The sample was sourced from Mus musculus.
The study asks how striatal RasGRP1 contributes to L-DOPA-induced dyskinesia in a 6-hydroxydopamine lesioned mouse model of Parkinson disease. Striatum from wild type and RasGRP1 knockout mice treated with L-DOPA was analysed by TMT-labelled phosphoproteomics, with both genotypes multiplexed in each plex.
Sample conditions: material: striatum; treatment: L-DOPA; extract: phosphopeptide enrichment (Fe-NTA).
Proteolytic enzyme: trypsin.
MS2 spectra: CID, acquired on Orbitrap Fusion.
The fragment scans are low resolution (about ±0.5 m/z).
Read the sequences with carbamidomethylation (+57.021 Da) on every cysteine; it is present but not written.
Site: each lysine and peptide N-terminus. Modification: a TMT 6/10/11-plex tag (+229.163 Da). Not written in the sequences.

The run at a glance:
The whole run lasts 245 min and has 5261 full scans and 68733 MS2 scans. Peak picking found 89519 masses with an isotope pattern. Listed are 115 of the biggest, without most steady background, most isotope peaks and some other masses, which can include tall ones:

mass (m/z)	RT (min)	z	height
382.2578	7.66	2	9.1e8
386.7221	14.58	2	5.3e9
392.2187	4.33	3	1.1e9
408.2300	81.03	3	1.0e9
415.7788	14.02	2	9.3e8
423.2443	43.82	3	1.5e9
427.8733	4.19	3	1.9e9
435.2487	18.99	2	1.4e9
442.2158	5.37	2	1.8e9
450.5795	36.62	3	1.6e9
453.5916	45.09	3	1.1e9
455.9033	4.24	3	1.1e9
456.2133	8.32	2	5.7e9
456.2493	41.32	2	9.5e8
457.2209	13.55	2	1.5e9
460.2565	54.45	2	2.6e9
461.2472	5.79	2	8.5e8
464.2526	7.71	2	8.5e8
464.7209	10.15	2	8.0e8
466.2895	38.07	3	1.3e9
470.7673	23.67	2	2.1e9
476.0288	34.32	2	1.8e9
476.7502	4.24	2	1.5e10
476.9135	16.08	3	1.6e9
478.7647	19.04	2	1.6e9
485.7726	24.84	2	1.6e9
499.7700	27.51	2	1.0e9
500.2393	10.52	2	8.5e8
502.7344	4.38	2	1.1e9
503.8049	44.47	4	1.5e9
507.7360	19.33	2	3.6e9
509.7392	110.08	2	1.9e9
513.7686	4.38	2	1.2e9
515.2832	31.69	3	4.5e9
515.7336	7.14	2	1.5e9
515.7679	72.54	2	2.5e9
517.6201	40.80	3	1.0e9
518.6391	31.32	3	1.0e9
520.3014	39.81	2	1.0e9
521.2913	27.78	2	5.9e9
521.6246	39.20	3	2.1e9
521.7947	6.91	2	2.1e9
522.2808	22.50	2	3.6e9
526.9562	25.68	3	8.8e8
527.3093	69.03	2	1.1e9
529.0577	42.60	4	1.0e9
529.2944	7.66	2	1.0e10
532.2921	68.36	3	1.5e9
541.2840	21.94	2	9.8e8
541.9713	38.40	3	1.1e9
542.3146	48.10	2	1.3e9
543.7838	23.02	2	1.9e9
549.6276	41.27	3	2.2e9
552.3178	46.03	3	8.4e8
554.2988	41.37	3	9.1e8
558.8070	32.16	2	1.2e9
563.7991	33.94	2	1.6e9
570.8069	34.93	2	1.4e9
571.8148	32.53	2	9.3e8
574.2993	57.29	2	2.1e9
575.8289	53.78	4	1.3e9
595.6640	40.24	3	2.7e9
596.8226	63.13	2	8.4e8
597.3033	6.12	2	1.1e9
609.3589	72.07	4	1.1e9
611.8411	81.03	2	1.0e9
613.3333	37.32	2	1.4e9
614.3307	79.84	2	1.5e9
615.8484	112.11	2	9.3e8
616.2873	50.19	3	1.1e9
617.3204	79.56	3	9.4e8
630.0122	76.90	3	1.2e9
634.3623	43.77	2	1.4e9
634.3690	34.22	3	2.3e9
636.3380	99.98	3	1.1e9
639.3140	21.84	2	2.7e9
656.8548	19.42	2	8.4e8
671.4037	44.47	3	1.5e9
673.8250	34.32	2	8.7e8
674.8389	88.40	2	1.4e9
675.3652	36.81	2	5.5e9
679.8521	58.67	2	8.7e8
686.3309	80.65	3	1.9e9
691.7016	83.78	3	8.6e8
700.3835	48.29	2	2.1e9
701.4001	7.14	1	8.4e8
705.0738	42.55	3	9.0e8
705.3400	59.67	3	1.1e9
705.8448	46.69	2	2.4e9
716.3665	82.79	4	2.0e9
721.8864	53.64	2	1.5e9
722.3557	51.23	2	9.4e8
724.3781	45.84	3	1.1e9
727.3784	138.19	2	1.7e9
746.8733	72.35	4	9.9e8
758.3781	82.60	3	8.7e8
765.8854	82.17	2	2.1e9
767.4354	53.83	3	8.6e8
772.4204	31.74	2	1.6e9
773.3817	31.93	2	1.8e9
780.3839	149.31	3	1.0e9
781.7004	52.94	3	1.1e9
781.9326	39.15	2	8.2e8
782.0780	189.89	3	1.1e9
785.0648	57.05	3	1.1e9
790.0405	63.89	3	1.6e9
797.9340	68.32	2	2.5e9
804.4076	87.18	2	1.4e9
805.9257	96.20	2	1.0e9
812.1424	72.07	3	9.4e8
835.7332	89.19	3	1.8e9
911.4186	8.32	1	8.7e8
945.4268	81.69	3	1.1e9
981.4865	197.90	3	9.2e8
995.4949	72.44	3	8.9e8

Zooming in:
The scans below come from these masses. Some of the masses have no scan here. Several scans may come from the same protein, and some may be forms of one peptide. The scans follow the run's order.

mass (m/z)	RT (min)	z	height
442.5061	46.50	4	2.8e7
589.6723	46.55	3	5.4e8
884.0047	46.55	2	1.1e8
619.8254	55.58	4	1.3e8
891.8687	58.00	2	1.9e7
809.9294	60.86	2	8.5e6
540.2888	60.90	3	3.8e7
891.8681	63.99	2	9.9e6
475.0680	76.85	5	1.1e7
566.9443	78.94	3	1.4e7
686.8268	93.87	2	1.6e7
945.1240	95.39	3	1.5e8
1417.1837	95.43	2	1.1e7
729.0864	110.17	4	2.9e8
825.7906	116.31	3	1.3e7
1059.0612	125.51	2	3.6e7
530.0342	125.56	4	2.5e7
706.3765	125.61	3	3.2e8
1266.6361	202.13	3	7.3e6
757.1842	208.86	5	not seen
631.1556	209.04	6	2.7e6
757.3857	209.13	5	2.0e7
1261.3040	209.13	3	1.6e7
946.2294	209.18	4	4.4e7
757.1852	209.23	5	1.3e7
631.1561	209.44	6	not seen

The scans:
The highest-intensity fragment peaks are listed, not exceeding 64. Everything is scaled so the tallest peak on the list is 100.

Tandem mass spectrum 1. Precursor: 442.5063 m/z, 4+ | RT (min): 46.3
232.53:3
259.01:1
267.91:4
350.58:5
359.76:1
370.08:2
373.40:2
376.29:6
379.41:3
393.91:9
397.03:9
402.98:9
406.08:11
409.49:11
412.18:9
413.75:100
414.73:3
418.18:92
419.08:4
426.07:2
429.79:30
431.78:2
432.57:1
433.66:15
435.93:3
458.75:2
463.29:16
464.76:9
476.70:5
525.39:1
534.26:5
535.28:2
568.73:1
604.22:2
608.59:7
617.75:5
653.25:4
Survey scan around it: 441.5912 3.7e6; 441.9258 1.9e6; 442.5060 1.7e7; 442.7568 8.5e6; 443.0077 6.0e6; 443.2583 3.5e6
First choice: T(ph)PPKSPSASK
Confidence: low
Not ruled out: TPPKS(ph)PSASK, very low
Source protein: Microtubule-associated protein tau (Mapt, P10637)
Interpreted peaks for the first candidate: 418.18 (precursor-H3PO4++++); 463.29 (y2); 376.29 (y1); 534.26 (y3); 535.28 (y3 13C)

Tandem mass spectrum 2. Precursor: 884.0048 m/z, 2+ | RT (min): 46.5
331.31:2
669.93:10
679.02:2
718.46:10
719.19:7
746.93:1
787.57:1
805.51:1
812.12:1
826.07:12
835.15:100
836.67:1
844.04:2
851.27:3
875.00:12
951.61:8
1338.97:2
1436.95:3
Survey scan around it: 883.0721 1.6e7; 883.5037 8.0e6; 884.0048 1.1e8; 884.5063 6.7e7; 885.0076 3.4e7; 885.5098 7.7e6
First choice: TPPKS(ph)PSASK
Confidence: high
Not ruled out: none found
Source protein: Microtubule-associated protein tau (Mapt, P10637)
Interpreted peaks: 835.15 (precursor-H3PO4++); 875.00 (precursor-H2O++); 718.46 (y5); 669.93 (y9-H3PO4++); 951.61 (b5-H3PO4); 719.19 (y9++); 1436.95 (y9); 331.31 (b1); 1338.97 (y9-H3PO4); 787.57 (y6-H3PO4)

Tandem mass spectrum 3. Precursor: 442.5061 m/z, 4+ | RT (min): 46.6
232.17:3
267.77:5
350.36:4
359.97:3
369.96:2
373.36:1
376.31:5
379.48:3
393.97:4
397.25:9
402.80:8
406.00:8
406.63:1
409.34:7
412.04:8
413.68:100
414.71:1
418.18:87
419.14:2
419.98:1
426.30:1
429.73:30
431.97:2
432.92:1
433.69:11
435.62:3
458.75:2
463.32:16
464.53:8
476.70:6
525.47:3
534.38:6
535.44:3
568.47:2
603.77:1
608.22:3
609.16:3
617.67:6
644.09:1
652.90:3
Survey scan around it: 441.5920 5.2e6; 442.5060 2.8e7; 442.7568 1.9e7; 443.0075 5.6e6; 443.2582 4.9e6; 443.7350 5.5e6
First choice: T(ph)PPKSPSASK
Confidence: low
Not ruled out: TPPKS(ph)PSASK, low
Source protein: Microtubule-associated protein tau (Mapt, P10637)
Interpreted peaks for the first candidate: 418.18 (precursor-H3PO4++++); 463.32 (y2); 534.38 (y3); 376.31 (y1); 359.97 (y5++); 652.90 (b8++)

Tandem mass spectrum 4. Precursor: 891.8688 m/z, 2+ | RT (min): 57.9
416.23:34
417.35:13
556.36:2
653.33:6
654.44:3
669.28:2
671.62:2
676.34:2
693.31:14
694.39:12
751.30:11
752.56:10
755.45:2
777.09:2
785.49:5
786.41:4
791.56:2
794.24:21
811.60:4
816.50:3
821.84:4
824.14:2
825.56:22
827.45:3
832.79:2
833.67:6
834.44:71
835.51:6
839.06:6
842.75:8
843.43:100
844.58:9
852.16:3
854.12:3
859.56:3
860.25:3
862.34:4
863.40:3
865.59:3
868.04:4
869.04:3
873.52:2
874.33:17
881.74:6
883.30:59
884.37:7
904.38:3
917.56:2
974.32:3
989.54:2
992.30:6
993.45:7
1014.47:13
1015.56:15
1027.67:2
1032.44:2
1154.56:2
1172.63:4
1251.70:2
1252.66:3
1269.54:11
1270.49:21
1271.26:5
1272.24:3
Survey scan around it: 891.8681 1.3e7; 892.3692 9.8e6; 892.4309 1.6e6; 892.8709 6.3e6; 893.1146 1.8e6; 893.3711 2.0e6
First choice: SGYSS(ph)PGSPGT(ph)PGSR
Confidence: low
Not ruled out: SGYS(ph)SPGSPGT(ph)PGSR, very low; SGYSSPGS(ph)PGT(ph)PGSR, very low
Source protein: Microtubule-associated protein tau (Mapt, P10637)
Interpreted peaks for the first candidate: 883.30 (precursor-H2O++); 416.23 (y4); 693.31 (b5-H3PO4); 1014.47 (b8-H2O); 417.35 (y4 13C); 1269.54 (b11-H3PO4); 751.30 (y7); 842.75 (precursor-H3PO4++); 653.33 (y7-H3PO4); 992.30 (y10); 974.32 (y10-H2O); 556.36 (y6-H3PO4); 1032.44 (b8)

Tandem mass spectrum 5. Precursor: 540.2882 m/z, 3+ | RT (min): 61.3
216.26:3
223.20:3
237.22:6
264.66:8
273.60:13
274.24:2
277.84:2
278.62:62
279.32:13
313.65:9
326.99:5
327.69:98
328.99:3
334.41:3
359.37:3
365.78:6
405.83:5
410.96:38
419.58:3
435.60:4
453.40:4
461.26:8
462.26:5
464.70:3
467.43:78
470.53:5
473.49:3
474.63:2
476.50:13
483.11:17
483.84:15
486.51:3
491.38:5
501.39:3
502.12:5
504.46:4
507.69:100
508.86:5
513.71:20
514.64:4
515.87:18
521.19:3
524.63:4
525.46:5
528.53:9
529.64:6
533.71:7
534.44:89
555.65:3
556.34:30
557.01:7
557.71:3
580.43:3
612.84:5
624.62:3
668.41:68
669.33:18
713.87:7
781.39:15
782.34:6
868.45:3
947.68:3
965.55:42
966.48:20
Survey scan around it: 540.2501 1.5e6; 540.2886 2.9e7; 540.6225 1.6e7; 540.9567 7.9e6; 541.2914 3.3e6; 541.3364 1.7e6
First choice: SRT(ph)PSLPTPPTR
Confidence: high
Not ruled out: S(ph)RTPSLPTPPTR, very low
Source protein: Microtubule-associated protein tau (Mapt, P10637)
Interpreted peaks for the first candidate: 507.69 (precursor-H3PO4+++); 327.69 (b3++ or b4-H3PO4++); 534.44 (precursor-H2O+++); 467.43 (b6-H2O++); 668.41 (y6); 278.62 (b3-H3PO4++); 965.55 (y9); 556.34 (b3-H3PO4); 966.48 (y9 13C); 669.33 (y6 13C); 515.87 (b7-H2O++); 483.11 (y9++); 781.39 (y7); 476.50 (b6++); 782.34 (y7 13C); 868.45 (y8)

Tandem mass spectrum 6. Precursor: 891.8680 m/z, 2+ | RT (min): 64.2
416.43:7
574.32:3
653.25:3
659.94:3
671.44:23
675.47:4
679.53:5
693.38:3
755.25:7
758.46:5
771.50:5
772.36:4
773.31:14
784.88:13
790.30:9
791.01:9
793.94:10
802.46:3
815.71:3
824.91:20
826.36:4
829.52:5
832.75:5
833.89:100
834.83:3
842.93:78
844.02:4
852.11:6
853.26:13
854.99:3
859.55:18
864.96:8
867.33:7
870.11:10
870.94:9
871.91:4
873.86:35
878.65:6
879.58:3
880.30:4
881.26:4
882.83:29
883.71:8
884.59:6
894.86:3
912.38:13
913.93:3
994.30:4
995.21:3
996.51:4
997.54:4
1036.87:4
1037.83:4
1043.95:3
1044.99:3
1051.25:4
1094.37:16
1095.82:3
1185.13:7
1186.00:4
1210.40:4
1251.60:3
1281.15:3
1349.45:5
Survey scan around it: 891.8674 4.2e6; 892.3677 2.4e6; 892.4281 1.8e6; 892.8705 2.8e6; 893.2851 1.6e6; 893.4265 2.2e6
First choice: SGY(ph)SS(ph)PGSPGTPGSR
Confidence: very low
Not ruled out: S(ph)GYSS(ph)PGSPGTPGSR, very low; SGYS(ph)S(ph)PGSPGTPGSR, very low; SGY(ph)S(ph)SPGSPGTPGSR, very low
Source protein: Microtubule-associated protein tau (Mapt, P10637), if the peptide is right
Interpreted peaks for the first candidate: 842.93 (precursor-H3PO4++); 882.83 (precursor-H2O++); 671.44 (y7); 1094.37 (b8-H2O); 773.31 (b5-H3PO4); 853.26 (b5-H2O); 912.38 (y10); 416.43 (y4); 758.46 (y8); 1349.45 (b11-H2O); 574.32 (y6); 653.25 (y7-H2O)

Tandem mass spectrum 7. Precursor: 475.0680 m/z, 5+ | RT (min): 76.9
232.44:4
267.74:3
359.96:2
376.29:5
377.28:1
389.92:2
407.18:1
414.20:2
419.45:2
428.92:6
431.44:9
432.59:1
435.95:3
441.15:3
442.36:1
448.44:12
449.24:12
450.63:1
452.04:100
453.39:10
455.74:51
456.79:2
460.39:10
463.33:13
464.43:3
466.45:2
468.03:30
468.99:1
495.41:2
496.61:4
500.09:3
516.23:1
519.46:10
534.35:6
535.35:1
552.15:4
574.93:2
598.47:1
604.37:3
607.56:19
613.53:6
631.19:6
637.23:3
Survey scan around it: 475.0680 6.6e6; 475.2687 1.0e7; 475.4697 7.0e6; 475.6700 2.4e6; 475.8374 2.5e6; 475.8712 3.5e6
First choice: VAVVRT(ph)PPKS(ph)PSASK
Confidence: moderate
Not ruled out: VAVVRT(ph)PPKSPS(ph)ASK, very low; VAVVRTPPKS(ph)PS(ph)ASK, very low
Source protein: Microtubule-associated protein tau (Mapt, P10637)
Interpreted peaks for the first candidate: 455.74 (precursor-H3PO4^5); 468.03 (b7-H3PO4++); 463.33 (y2); 519.46 (b10-H3PO4+++); 534.35 (y3); 376.29 (y1); 464.43 (y2 13C); 535.35 (y3 13C); 377.28 (y1 13C)

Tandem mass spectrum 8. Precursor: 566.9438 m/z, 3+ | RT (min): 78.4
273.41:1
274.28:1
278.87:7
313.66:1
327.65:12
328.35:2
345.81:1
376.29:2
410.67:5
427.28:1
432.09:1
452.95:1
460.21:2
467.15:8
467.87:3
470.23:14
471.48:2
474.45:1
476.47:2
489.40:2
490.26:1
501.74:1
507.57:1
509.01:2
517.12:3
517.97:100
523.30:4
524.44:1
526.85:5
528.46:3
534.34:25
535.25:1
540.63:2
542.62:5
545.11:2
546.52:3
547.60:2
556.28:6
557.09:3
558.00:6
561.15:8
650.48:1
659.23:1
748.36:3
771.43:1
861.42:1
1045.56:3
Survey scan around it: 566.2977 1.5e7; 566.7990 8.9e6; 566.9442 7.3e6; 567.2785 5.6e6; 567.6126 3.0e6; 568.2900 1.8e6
Compared with scan 5, this peptide measures about 79.97 Da heavier. Shifted by that mass, divided by the ion's charge: scan 5's y6 to 748.36, y9 to 1045.56, y9++ to 523.30.
First choice: SRT(ph)PSLPT(ph)PPTR
Confidence: low
Not ruled out: S(ph)RTPSLPT(ph)PPTR, low
Source protein: Microtubule-associated protein tau (Mapt, P10637)
Interpreted peaks for the first candidate: 534.34 (precursor-H3PO4+++); 470.23 (y4); 327.65 (b3++ or b4-H3PO4++); 467.15 (b6-H2O++); 561.15 (precursor-H2O+++); 278.87 (b3-H3PO4++); 556.28 (b3-H3PO4); 523.30 (y9++); 748.36 (y6); 1045.56 (y9); 557.09 (b3-H3PO4 13C)

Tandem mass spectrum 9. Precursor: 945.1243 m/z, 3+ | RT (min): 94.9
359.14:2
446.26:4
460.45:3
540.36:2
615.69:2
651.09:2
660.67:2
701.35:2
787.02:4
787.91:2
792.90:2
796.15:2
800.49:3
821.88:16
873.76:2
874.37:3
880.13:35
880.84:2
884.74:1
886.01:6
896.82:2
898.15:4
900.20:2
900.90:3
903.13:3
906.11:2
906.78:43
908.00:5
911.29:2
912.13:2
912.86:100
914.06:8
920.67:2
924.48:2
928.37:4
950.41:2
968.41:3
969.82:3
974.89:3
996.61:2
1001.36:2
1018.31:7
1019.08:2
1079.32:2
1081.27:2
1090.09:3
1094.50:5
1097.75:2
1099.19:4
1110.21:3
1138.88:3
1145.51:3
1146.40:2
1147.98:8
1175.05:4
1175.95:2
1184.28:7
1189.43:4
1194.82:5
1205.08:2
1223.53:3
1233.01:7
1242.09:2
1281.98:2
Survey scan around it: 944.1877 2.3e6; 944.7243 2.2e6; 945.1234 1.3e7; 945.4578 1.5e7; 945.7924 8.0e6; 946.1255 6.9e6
First choice: TDHGAEIVYKS(ph)PVVSGDTS(ph)PR
Confidence: low
Not ruled out: TDHGAEIVYKS(ph)PVVS(ph)GDTSPR, very low; TDHGAEIVYKS(ph)PVVSGDT(ph)SPR, very low
Source protein: Microtubule-associated protein tau (Mapt, P10637)
Interpreted peaks for the first candidate: 912.86 (precursor-H3PO4+++); 821.88 (b11-H3PO4++); 1018.31 (b14++); 1194.82 (y19++); 1094.50 (y10); 446.26 (b2); 787.02 (b10++); 1090.09 (b16++); 800.49 (y8-H3PO4); 1145.51 (y19-H3PO4++); 996.61 (y10-H3PO4); 701.35 (y7-H3PO4)

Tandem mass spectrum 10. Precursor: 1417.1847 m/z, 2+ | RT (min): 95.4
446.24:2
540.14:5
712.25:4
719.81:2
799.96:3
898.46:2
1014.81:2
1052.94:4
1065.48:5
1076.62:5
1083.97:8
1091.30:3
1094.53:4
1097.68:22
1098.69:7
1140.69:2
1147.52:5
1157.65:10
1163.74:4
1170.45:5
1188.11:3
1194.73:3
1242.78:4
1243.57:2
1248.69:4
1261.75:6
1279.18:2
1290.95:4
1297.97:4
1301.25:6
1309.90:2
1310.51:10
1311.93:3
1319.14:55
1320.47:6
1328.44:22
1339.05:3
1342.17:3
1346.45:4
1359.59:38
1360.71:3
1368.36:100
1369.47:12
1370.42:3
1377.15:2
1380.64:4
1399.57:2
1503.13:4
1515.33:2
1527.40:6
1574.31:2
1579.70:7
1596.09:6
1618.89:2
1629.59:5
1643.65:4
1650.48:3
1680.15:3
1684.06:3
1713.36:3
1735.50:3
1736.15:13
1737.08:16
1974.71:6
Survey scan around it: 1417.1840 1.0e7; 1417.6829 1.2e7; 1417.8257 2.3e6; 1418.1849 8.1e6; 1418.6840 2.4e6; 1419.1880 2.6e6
First choice: TDHGAEIVYKS(ph)PVVSGDTS(ph)PR
Confidence: moderate
Not ruled out: TDHGAEIVYKS(ph)PVVSGDT(ph)SPR, very low
Source protein: Microtubule-associated protein tau (Mapt, P10637)
Interpreted peaks for the first candidate: 1368.36 (precursor-H3PO4++); 1097.68 (y17++); 540.14 (y4); 1076.62 (y10-H2O); 1094.53 (y10); 712.25 (y6); 1194.73 (y19++); 446.24 (b2); 898.46 (y8); 1618.89 (y12)

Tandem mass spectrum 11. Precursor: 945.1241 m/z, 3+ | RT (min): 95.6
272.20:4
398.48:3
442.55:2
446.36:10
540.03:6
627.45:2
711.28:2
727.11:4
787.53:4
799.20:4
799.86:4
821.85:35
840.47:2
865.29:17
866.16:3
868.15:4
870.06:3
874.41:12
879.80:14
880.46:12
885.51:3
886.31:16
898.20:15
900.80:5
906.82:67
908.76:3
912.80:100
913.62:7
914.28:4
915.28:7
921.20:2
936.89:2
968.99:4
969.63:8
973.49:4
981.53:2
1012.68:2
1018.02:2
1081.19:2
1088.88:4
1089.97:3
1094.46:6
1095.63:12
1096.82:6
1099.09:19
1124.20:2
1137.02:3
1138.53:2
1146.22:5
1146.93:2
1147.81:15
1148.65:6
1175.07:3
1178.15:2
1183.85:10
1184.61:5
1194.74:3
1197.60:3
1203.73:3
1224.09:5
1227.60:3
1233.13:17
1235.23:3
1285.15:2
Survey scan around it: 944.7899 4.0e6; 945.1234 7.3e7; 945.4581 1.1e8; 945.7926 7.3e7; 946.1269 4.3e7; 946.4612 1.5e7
First choice: TDHGAEIVYKS(ph)PVVSGDTS(ph)PR
Confidence: moderate
Not ruled out: TDHGAEIVY(ph)KSPVVSGDTS(ph)PR, very low; TDHGAEIVYKS(ph)PVVSGDT(ph)SPR, very low; TDHGAEIVYKS(ph)PVVS(ph)GDTSPR, very low
Source protein: Microtubule-associated protein tau (Mapt, P10637)
Interpreted peaks for the first candidate: 912.80 (precursor-H3PO4+++); 821.85 (b11-H3PO4++); 898.20 (y8); 1147.81 (b17++); 880.46 (y8-H2O); 446.36 (b2); 1094.46 (y10); 540.03 (y4); 272.20 (y2); 799.20 (y7); 1194.74 (y19++); 1197.60 (b9-H2O); 870.06 (b12-H3PO4++); 1018.02 (b14++); 840.47 (b6); 711.28 (b5); 1012.68 (b15-H3PO4++)

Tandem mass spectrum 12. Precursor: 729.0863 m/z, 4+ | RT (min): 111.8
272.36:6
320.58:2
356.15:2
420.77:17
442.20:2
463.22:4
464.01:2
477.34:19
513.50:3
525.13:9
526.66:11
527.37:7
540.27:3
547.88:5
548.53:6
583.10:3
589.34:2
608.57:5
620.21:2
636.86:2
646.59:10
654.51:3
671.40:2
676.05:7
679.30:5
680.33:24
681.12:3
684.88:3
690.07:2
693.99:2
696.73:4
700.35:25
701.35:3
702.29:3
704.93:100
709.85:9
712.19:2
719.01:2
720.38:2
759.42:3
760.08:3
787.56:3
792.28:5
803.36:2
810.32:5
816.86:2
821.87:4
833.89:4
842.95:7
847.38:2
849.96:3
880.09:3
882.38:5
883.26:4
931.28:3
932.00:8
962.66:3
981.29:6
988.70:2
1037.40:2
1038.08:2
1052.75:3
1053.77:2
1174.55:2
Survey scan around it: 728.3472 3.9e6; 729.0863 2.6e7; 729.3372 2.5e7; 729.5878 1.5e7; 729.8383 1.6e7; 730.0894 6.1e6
First choice: TDHGAEIVYKS(ph)PVVS(ph)GDTS(ph)PR
Confidence: low
Not ruled out: TDHGAEIVYKS(ph)PVVSGDT(ph)S(ph)PR, very low; TDHGAEIVYKS(ph)PVVS(ph)GDT(ph)SPR, very low
Source protein: Microtubule-associated protein tau (Mapt, P10637)
Interpreted peaks for the first candidate: 704.93 (precursor-H3PO4++++); 477.34 (b7++); 420.77 (b6++); 526.66 (b8++); 525.13 (b10+++); 882.38 (y13-H3PO4++); 849.96 (y12++); 540.27 (y4); 712.19 (y6); 1174.55 (y10); 671.40 (y11++); 442.20 (y4-H3PO4)

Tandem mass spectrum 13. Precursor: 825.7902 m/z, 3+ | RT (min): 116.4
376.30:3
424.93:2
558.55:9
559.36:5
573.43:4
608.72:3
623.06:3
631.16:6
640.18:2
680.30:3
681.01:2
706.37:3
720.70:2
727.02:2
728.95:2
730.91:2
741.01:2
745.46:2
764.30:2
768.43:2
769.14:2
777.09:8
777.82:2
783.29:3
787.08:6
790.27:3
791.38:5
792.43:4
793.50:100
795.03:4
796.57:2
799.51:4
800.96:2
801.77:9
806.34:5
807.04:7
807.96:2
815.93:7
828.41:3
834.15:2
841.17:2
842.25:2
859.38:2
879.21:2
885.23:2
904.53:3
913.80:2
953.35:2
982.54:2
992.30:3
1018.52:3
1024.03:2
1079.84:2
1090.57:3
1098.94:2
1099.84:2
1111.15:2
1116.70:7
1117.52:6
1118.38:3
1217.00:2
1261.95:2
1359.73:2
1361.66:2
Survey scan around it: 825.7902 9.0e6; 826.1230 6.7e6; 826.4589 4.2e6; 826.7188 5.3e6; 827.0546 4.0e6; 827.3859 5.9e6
First choice: IGS(ph)LDNITHVPGGGN(deam)KK
Confidence: low
Not ruled out: IGS(ph)LDN(deam)ITHVPGGGNKK, very low
Source protein: Microtubule-associated protein tau (Mapt, P10637)
Interpreted peaks for the first candidate: 793.50 (precursor-H3PO4+++); 558.55 (y7++); 1116.70 (y7); 1117.52 (y7 13C); 376.30 (y1); 841.17 (y12++); 728.95 (b11++); 1359.73 (b10)

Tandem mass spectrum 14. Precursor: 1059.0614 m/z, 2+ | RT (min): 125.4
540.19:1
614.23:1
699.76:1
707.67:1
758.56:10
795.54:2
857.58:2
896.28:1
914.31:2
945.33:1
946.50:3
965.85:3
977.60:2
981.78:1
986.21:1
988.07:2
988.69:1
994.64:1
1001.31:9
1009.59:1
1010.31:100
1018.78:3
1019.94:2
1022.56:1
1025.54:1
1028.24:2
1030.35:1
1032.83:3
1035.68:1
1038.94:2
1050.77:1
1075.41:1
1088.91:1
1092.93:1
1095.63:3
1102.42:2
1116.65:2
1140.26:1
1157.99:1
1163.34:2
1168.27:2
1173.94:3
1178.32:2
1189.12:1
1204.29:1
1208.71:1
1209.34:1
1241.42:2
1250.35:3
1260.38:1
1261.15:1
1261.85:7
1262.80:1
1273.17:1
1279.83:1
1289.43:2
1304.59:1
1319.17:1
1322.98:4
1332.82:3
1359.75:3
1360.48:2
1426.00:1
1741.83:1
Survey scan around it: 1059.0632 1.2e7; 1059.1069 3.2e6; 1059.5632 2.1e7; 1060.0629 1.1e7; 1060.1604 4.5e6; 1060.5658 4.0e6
First choice: IGS(ph)LDNITHVPGGGNK
Confidence: high
Not ruled out: none found
Source protein: Microtubule-associated protein tau (Mapt, P10637)
Interpreted peaks: 1010.31 (precursor-H3PO4++); 758.56 (y6); 1261.85 (b10-H3PO4); 1322.98 (y11); 1359.75 (b10); 795.54 (b5); 1262.80 (b10-H3PO4 13C)

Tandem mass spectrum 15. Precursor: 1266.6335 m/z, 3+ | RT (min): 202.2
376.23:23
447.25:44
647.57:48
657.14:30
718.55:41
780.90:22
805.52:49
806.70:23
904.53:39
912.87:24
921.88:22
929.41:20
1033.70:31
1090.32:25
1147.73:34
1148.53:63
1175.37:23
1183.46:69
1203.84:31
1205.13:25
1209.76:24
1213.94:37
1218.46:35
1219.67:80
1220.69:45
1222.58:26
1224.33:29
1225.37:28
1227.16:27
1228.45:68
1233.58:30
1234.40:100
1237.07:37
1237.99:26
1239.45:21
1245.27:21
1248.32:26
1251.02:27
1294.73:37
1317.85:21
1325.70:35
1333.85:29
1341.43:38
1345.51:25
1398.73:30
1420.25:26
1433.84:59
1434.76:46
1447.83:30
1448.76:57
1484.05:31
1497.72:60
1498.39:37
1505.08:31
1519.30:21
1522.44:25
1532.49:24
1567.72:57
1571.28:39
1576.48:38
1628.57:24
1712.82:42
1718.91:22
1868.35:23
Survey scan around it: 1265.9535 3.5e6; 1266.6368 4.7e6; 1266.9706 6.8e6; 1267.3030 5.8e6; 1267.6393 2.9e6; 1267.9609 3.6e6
First choice: HLSNVSSTGSIDM(ox)VDS(ph)PQLATLADEVSASLAK
Confidence: moderate
Not ruled out: HLSNVSS(ph)TGSIDM(ox)VDSPQLATLADEVSASLAK, very low; HLSNVS(ph)STGSIDM(ox)VDSPQLATLADEVSASLAK, very low; HLSNVSSTGS(ph)IDM(ox)VDSPQLATLADEVSASLAK, very low
Source protein: Microtubule-associated protein tau (Mapt, P10637)
Interpreted peaks for the first candidate: 1234.40 (precursor-H3PO4+++); 1219.67 (y10); 1183.46 (b20++); 1148.53 (y9); 1433.84 (y12); 805.52 (y6); 647.57 (y4); 1434.76 (y12 13C); 1220.69 (y10 13C); 447.25 (y2); 718.55 (y5); 904.53 (y7); 1576.48 (b28++); 1294.73 (b11-H2O or y23-H3PO4++); 1325.70 (b23++); 1147.73 (b19++); 1033.70 (y8); 1505.08 (y13); 1233.58 (b21++); 1447.83 (b25++); 657.14 (b11++); 1398.73 (b25-H3PO4++); 1251.02 (y22-H3PO4++); 806.70 (y6 13C); 376.23 (y1); 921.88 (y16++); 929.41 (b16-H3PO4++)

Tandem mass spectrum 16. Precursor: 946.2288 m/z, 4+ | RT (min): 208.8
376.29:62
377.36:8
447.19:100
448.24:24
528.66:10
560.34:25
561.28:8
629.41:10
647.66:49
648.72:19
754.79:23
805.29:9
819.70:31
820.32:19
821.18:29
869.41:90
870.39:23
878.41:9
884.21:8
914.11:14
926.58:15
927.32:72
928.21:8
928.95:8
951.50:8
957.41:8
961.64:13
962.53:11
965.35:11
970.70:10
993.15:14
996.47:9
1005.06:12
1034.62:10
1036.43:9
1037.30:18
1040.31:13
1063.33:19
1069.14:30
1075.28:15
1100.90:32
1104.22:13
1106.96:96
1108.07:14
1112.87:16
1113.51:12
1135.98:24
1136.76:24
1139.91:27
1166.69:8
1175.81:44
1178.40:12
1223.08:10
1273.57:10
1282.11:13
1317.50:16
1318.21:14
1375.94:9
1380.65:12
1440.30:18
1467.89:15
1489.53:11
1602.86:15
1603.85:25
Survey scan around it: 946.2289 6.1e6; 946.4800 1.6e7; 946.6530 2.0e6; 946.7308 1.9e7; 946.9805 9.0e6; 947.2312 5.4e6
First choice: HLSNVSSTGS(ph)IDMVDSPQLATLADEVSASLAK
Confidence: low
Not ruled out: HLSNVSS(ph)TGSIDMVDSPQLATLADEVSASLAK, very low; HLSNVS(ph)STGSIDMVDSPQLATLADEVSASLAK, very low; HLS(ph)NVSSTGSIDMVDSPQLATLADEVSASLAK, very low
Source protein: Microtubule-associated protein tau (Mapt, P10637), if the peptide is right
Interpreted peaks for the first candidate: 447.19 (y2); 869.41 (b14++); 927.32 (b15++); 376.29 (y1); 647.66 (y4); 819.70 (b13++); 1139.91 (b19++); 560.34 (y3); 448.24 (y2 13C); 648.72 (y4 13C); 1602.86 (y30-H3PO4++ or b29-H2O++); 961.64 (b16-H2O++); 1282.11 (b22++); 970.70 (b16++); 629.41 (y4-H2O); 805.29 (y6); 561.28 (y3 13C); 377.36 (y1 13C)

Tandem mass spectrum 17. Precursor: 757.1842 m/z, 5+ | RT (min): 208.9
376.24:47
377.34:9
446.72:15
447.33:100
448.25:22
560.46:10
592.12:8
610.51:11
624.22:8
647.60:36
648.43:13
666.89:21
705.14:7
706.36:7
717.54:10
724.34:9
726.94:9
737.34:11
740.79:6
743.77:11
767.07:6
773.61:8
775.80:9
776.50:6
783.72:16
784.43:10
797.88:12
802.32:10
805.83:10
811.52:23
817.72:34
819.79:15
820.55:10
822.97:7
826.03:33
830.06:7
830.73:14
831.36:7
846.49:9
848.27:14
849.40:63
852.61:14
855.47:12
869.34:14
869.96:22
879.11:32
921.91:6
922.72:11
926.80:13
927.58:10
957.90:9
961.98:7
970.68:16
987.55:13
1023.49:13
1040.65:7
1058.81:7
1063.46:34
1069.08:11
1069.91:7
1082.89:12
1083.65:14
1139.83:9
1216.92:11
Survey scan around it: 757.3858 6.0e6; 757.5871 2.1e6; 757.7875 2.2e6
First choice: HLSNVSSTGS(ph)IDMVDSPQLATLADEVSASLAK
Confidence: very low
Not ruled out: HLSNVSS(ph)TGSIDMVDSPQLATLADEVSASLAK, very low; HLSNVSST(ph)GSIDMVDSPQLATLADEVSASLAK, very low; HLSNVS(ph)STGSIDMVDSPQLATLADEVSASLAK, very low
Source protein: Microtubule-associated protein tau (Mapt, P10637), if the peptide is right
Interpreted peaks for the first candidate: 447.33 (y2); 849.40 (b6-H2O); 376.24 (y1); 647.60 (y4); 448.25 (y2 13C); 666.89 (y11++); 970.68 (b16++); 869.34 (b14++); 1023.49 (y18++); 648.43 (y4 13C); 1082.89 (b18++); 610.51 (y10++); 560.46 (y3); 717.54 (y12++); 1139.83 (b19++); 377.34 (y1 13C)

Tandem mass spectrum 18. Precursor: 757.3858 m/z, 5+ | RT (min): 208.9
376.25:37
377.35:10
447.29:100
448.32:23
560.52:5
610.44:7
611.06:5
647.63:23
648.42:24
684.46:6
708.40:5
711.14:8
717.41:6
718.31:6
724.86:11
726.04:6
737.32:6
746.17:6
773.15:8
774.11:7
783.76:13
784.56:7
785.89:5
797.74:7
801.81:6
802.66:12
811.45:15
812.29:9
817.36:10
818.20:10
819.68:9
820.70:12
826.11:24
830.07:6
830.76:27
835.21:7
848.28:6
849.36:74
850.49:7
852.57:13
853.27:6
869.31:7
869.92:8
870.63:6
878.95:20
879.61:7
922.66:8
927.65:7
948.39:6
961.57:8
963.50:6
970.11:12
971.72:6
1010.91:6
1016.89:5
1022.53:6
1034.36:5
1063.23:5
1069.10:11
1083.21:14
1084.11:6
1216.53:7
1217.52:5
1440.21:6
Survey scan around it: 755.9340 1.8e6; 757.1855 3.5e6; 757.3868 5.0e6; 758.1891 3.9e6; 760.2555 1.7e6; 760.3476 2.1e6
First choice: HLSNVSSTGSIDMVDS(ph)PQLATLADEVSASLAK picked at isotope +1
Confidence: very low
Not ruled out: HLSNVSSTGS(ph)IDMVDSPQLATLADEVSASLAK picked at isotope +1, very low; HLSNVSST(ph)GSIDMVDSPQLATLADEVSASLAK picked at isotope +1, very low; HLSNVSS(ph)TGSIDMVDSPQLATLADEVSASLAK picked at isotope +1, very low
Source protein: Microtubule-associated protein tau (Mapt, P10637), if the peptide is right
Interpreted peaks for the first candidate: 447.29 (y2); 849.36 (b6-H2O); 376.25 (y1); 647.63 (y4); 448.32 (y2 13C); 1083.21 (b18++); 970.11 (b17-H3PO4++); 377.35 (y1 13C); 610.44 (y10++); 717.41 (y12++); 1440.21 (b26-H3PO4++); 1063.23 (y18++); 560.52 (y3); 1034.36 (b18-H3PO4++)

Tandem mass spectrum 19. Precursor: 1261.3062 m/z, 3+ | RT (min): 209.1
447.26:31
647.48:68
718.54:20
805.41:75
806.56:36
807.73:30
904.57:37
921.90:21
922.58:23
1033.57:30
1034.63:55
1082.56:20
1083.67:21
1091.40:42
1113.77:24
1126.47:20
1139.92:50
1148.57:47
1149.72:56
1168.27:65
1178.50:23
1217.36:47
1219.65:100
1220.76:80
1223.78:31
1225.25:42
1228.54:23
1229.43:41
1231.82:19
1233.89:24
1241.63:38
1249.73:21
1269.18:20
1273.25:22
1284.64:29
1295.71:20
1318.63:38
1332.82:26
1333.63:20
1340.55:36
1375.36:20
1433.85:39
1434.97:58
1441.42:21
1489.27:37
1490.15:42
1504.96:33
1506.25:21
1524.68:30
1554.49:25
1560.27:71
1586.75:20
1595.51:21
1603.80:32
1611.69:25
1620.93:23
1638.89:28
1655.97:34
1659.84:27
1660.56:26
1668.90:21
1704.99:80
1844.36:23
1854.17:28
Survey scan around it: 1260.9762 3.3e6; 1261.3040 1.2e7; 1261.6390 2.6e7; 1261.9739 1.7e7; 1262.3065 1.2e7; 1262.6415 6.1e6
First choice: HLSNVSSTGSIDMVDS(ph)PQLATLADEVSASLAK
Confidence: low
Not ruled out: HLS(ph)NVSSTGSIDMVDSPQLATLADEVSASLAK, very low; HLSNVS(ph)STGSIDMVDSPQLATLADEVSASLAK, very low; HLSNVSS(ph)TGSIDMVDSPQLATLADEVSASLAK, very low
Source protein: Microtubule-associated protein tau (Mapt, P10637), if the peptide is right
Interpreted peaks for the first candidate: 1219.65 (y10); 1220.76 (y10 13C); 805.41 (y6); 647.48 (y4); 1139.92 (b19++); 1148.57 (y9); 1433.85 (y12); 1489.27 (b26++); 904.57 (y7); 806.56 (y6 13C); 1504.96 (y13); 447.26 (y2); 1033.57 (y8); 1284.64 (a11); 1332.82 (y11); 1611.69 (b29++); 1178.50 (y20++); 1228.54 (precursor-H3PO4+++); 1273.25 (b22-H2O++); 921.90 (y16++ or b16-H3PO4++); 1295.71 (b11-NH3); 1126.47 (b20-H3PO4++); 718.54 (y5); 1333.63 (y11 13C); 1375.36 (b24++)

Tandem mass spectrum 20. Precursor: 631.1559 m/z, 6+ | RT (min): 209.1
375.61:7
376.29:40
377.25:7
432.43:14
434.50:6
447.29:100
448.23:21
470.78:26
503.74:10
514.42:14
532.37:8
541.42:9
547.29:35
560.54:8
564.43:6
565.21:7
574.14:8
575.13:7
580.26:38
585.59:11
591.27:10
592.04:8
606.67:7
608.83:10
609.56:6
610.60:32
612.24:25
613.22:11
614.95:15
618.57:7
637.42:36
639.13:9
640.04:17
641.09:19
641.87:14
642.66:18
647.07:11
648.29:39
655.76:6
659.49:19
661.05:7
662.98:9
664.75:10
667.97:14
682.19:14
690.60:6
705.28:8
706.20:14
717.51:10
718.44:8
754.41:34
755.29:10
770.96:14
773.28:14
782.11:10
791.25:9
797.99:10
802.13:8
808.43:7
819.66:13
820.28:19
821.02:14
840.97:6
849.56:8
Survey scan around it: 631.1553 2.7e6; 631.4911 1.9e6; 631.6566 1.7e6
First choice: HLSNVSSTGS(ph)IDMVDSPQLATLADEVSASLAK
Confidence: very low
Not ruled out: HLSNVSS(ph)TGSIDMVDSPQLATLADEVSASLAK, very low; HLSNVSST(ph)GSIDMVDSPQLATLADEVSASLAK, very low; HLSNVS(ph)STGSIDMVDSPQLATLADEVSASLAK, very low
Source protein: Microtubule-associated protein tau (Mapt, P10637), if the peptide is right
Interpreted peaks for the first candidate: 447.29 (y2); 376.29 (y1); 648.29 (b11-H3PO4++); 754.41 (b12++); 610.60 (y10++); 448.23 (y2 13C); 614.95 (precursor-H3PO4^6); 770.96 (b13-H3PO4++); 591.27 (b10-H3PO4++); 560.54 (y3); 705.28 (b12-H3PO4++); 849.56 (b6-H2O); 377.25 (y1 13C)

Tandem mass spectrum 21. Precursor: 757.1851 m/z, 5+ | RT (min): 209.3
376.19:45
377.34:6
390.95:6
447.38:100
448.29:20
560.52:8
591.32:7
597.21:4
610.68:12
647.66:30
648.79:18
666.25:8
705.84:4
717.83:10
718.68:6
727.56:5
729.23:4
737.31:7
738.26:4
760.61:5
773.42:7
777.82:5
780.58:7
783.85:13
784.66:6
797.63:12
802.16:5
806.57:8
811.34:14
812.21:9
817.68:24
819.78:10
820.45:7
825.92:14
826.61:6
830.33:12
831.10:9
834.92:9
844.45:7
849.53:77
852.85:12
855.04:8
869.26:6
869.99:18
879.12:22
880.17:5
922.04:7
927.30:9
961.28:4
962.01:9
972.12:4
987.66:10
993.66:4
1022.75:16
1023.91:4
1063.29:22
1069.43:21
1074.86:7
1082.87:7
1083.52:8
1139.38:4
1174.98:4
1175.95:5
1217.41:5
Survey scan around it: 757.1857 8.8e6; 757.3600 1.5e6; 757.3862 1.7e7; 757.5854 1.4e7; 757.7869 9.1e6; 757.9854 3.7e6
First choice: HLSNVSSTGS(ph)IDMVDSPQLATLADEVSASLAK
Confidence: very low
Not ruled out: HLSNVSS(ph)TGSIDMVDSPQLATLADEVSASLAK, very low; HLSNVSST(ph)GSIDMVDSPQLATLADEVSASLAK, very low; HLSNVS(ph)STGSIDMVDSPQLATLADEVSASLAK, very low
Source protein: Microtubule-associated protein tau (Mapt, P10637)
Interpreted peaks for the first candidate: 447.38 (y2); 849.53 (b6-H2O); 376.19 (y1); 647.66 (y4); 448.29 (y2 13C); 610.68 (y10++); 927.30 (b15++); 560.52 (y3); 780.58 (b5); 591.32 (b10-H3PO4++); 377.34 (y1 13C); 390.95 (b5++)

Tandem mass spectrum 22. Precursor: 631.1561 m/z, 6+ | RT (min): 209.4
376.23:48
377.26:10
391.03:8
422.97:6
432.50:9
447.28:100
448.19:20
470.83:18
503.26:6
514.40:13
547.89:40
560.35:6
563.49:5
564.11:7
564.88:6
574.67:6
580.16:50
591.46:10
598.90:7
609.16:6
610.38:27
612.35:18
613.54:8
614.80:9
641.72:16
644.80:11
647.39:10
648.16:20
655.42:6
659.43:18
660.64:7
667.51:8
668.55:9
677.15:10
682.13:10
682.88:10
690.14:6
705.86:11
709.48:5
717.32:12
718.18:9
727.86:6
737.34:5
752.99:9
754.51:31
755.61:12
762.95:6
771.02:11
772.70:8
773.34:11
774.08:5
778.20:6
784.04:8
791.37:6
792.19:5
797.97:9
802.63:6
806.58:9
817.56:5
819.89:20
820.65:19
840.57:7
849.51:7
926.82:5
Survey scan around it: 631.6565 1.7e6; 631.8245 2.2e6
First choice: HLSNVSS(ph)TGSIDMVDSPQLATLADEVSASLAK
Confidence: very low
Not ruled out: HLSNVSST(ph)GSIDMVDSPQLATLADEVSASLAK, very low; HLSNVS(ph)STGSIDMVDSPQLATLADEVSASLAK, very low; HLSNVSSTGS(ph)IDMVDSPQLATLADEVSASLAK, very low
Source protein: Microtubule-associated protein tau (Mapt, P10637)
Interpreted peaks for the first candidate: 447.28 (y2); 376.23 (y1); 547.89 (b9-H3PO4++); 754.51 (b12++); 610.38 (y10++); 448.19 (y2 13C); 819.89 (b13++); 771.02 (b13-H3PO4++); 591.46 (b10-H3PO4++); 647.39 (y4); 377.26 (y1 13C); 614.80 (precursor-H3PO4^6); 752.99 (y13++); 849.51 (b6-H2O); 560.35 (y3)

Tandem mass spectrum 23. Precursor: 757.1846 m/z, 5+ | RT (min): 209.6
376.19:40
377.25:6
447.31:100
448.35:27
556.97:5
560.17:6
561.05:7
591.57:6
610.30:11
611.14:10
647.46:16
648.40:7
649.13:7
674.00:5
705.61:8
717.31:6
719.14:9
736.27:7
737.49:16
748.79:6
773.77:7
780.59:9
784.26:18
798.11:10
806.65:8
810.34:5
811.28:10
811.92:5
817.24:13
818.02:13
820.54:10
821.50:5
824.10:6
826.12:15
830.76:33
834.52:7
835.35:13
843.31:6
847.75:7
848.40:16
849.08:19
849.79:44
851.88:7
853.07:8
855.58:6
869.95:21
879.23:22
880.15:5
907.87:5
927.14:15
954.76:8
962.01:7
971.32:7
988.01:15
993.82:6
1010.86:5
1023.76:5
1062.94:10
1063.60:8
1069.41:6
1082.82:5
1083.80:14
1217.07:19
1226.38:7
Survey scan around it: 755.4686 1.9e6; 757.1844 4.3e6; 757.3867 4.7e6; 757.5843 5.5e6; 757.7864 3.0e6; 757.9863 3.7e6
First choice: HLSNVSSTGSIDMVDS(ph)PQLATLADEVSASLAK
Confidence: very low
Not ruled out: HLSNVSSTGS(ph)IDMVDSPQLATLADEVSASLAK, very low; HLSNVSSTGSIDMVDSPQLATLADEVS(ph)ASLAK, very low; HLSNVSS(ph)TGSIDMVDSPQLATLADEVSASLAK, very low
Source protein: Microtubule-associated protein tau (Mapt, P10637), if the peptide is right
Interpreted peaks for the first candidate: 447.31 (y2); 376.19 (y1); 448.35 (y2 13C); 647.46 (y4); 610.30 (y10++); 1062.94 (y18++); 780.59 (b5); 648.40 (y4 13C); 377.25 (y1 13C); 556.97 (b9++)

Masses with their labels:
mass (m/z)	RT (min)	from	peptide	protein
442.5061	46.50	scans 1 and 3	T(ph)PPKSPSASK (site uncertain)	Mapt
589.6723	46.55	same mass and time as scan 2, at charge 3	TPPKS(ph)PSASK	Mapt
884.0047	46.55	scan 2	TPPKS(ph)PSASK	Mapt
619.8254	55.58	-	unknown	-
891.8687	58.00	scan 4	SGYSS(ph)PGSPGT(ph)PGSR (site uncertain)	Mapt
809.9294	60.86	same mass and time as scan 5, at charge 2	SRT(ph)PSLPTPPTR (site uncertain)	Mapt
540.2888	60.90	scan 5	SRT(ph)PSLPTPPTR (site uncertain)	Mapt
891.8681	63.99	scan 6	SGY(ph)SS(ph)PGSPGTPGSR (only a guess)	Mapt, if the peptide is right
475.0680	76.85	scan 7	VAVVRT(ph)PPKS(ph)PSASK (site uncertain)	Mapt
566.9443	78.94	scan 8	SRT(ph)PSLPT(ph)PPTR (site uncertain)	Mapt
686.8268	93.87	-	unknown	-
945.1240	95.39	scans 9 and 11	TDHGAEIVYKS(ph)PVVSGDTS(ph)PR (site uncertain)	Mapt
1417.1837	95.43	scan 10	TDHGAEIVYKS(ph)PVVSGDTS(ph)PR (site uncertain)	Mapt
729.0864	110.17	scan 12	TDHGAEIVYKS(ph)PVVS(ph)GDTS(ph)PR (site uncertain)	Mapt
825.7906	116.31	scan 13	IGS(ph)LDNITHVPGGGN(deam)KK (uncertain)	Mapt
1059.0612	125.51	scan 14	IGS(ph)LDNITHVPGGGNK	Mapt
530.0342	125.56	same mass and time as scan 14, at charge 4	IGS(ph)LDNITHVPGGGNK	Mapt
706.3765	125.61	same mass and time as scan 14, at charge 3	IGS(ph)LDNITHVPGGGNK	Mapt
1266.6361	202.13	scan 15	HLSNVSSTGSIDM(ox)VDS(ph)PQLATLADEVSASLAK (site uncertain)	Mapt
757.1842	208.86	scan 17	HLSNVSSTGS(ph)IDMVDSPQLATLADEVSASLAK (only a guess)	Mapt, if the peptide is right
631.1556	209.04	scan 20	HLSNVSSTGS(ph)IDMVDSPQLATLADEVSASLAK (only a guess)	Mapt, if the peptide is right
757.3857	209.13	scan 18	HLSNVSSTGSIDMVDS(ph)PQLATLADEVSASLAK picked at isotope +1 (only a guess)	Mapt, if the peptide is right
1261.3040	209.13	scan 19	HLSNVSSTGSIDMVDS(ph)PQLATLADEVSASLAK (uncertain)	Mapt, if the peptide is right
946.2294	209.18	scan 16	HLSNVSSTGS(ph)IDMVDSPQLATLADEVSASLAK (only a guess)	Mapt, if the peptide is right
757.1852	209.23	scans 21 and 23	HLSNVSSTGS(ph)IDMVDSPQLATLADEVSASLAK (site uncertain)	Mapt
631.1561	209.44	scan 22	HLSNVSS(ph)TGSIDMVDSPQLATLADEVSASLAK (site uncertain)	Mapt

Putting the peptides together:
- Scans 1, 2, 3, 4, 5, 7, 8, 9, 10, 11, 12, 13, 14, 15, 21 and 22: 8 peptides of Microtubule-associated protein tau (Mapt, P10637). These scans cover residues 487-513, 518-532, 646-662 and 678-730 of its 733 residues. Scans 6, 16, 17, 18, 19, 20 and 23 may belong here too.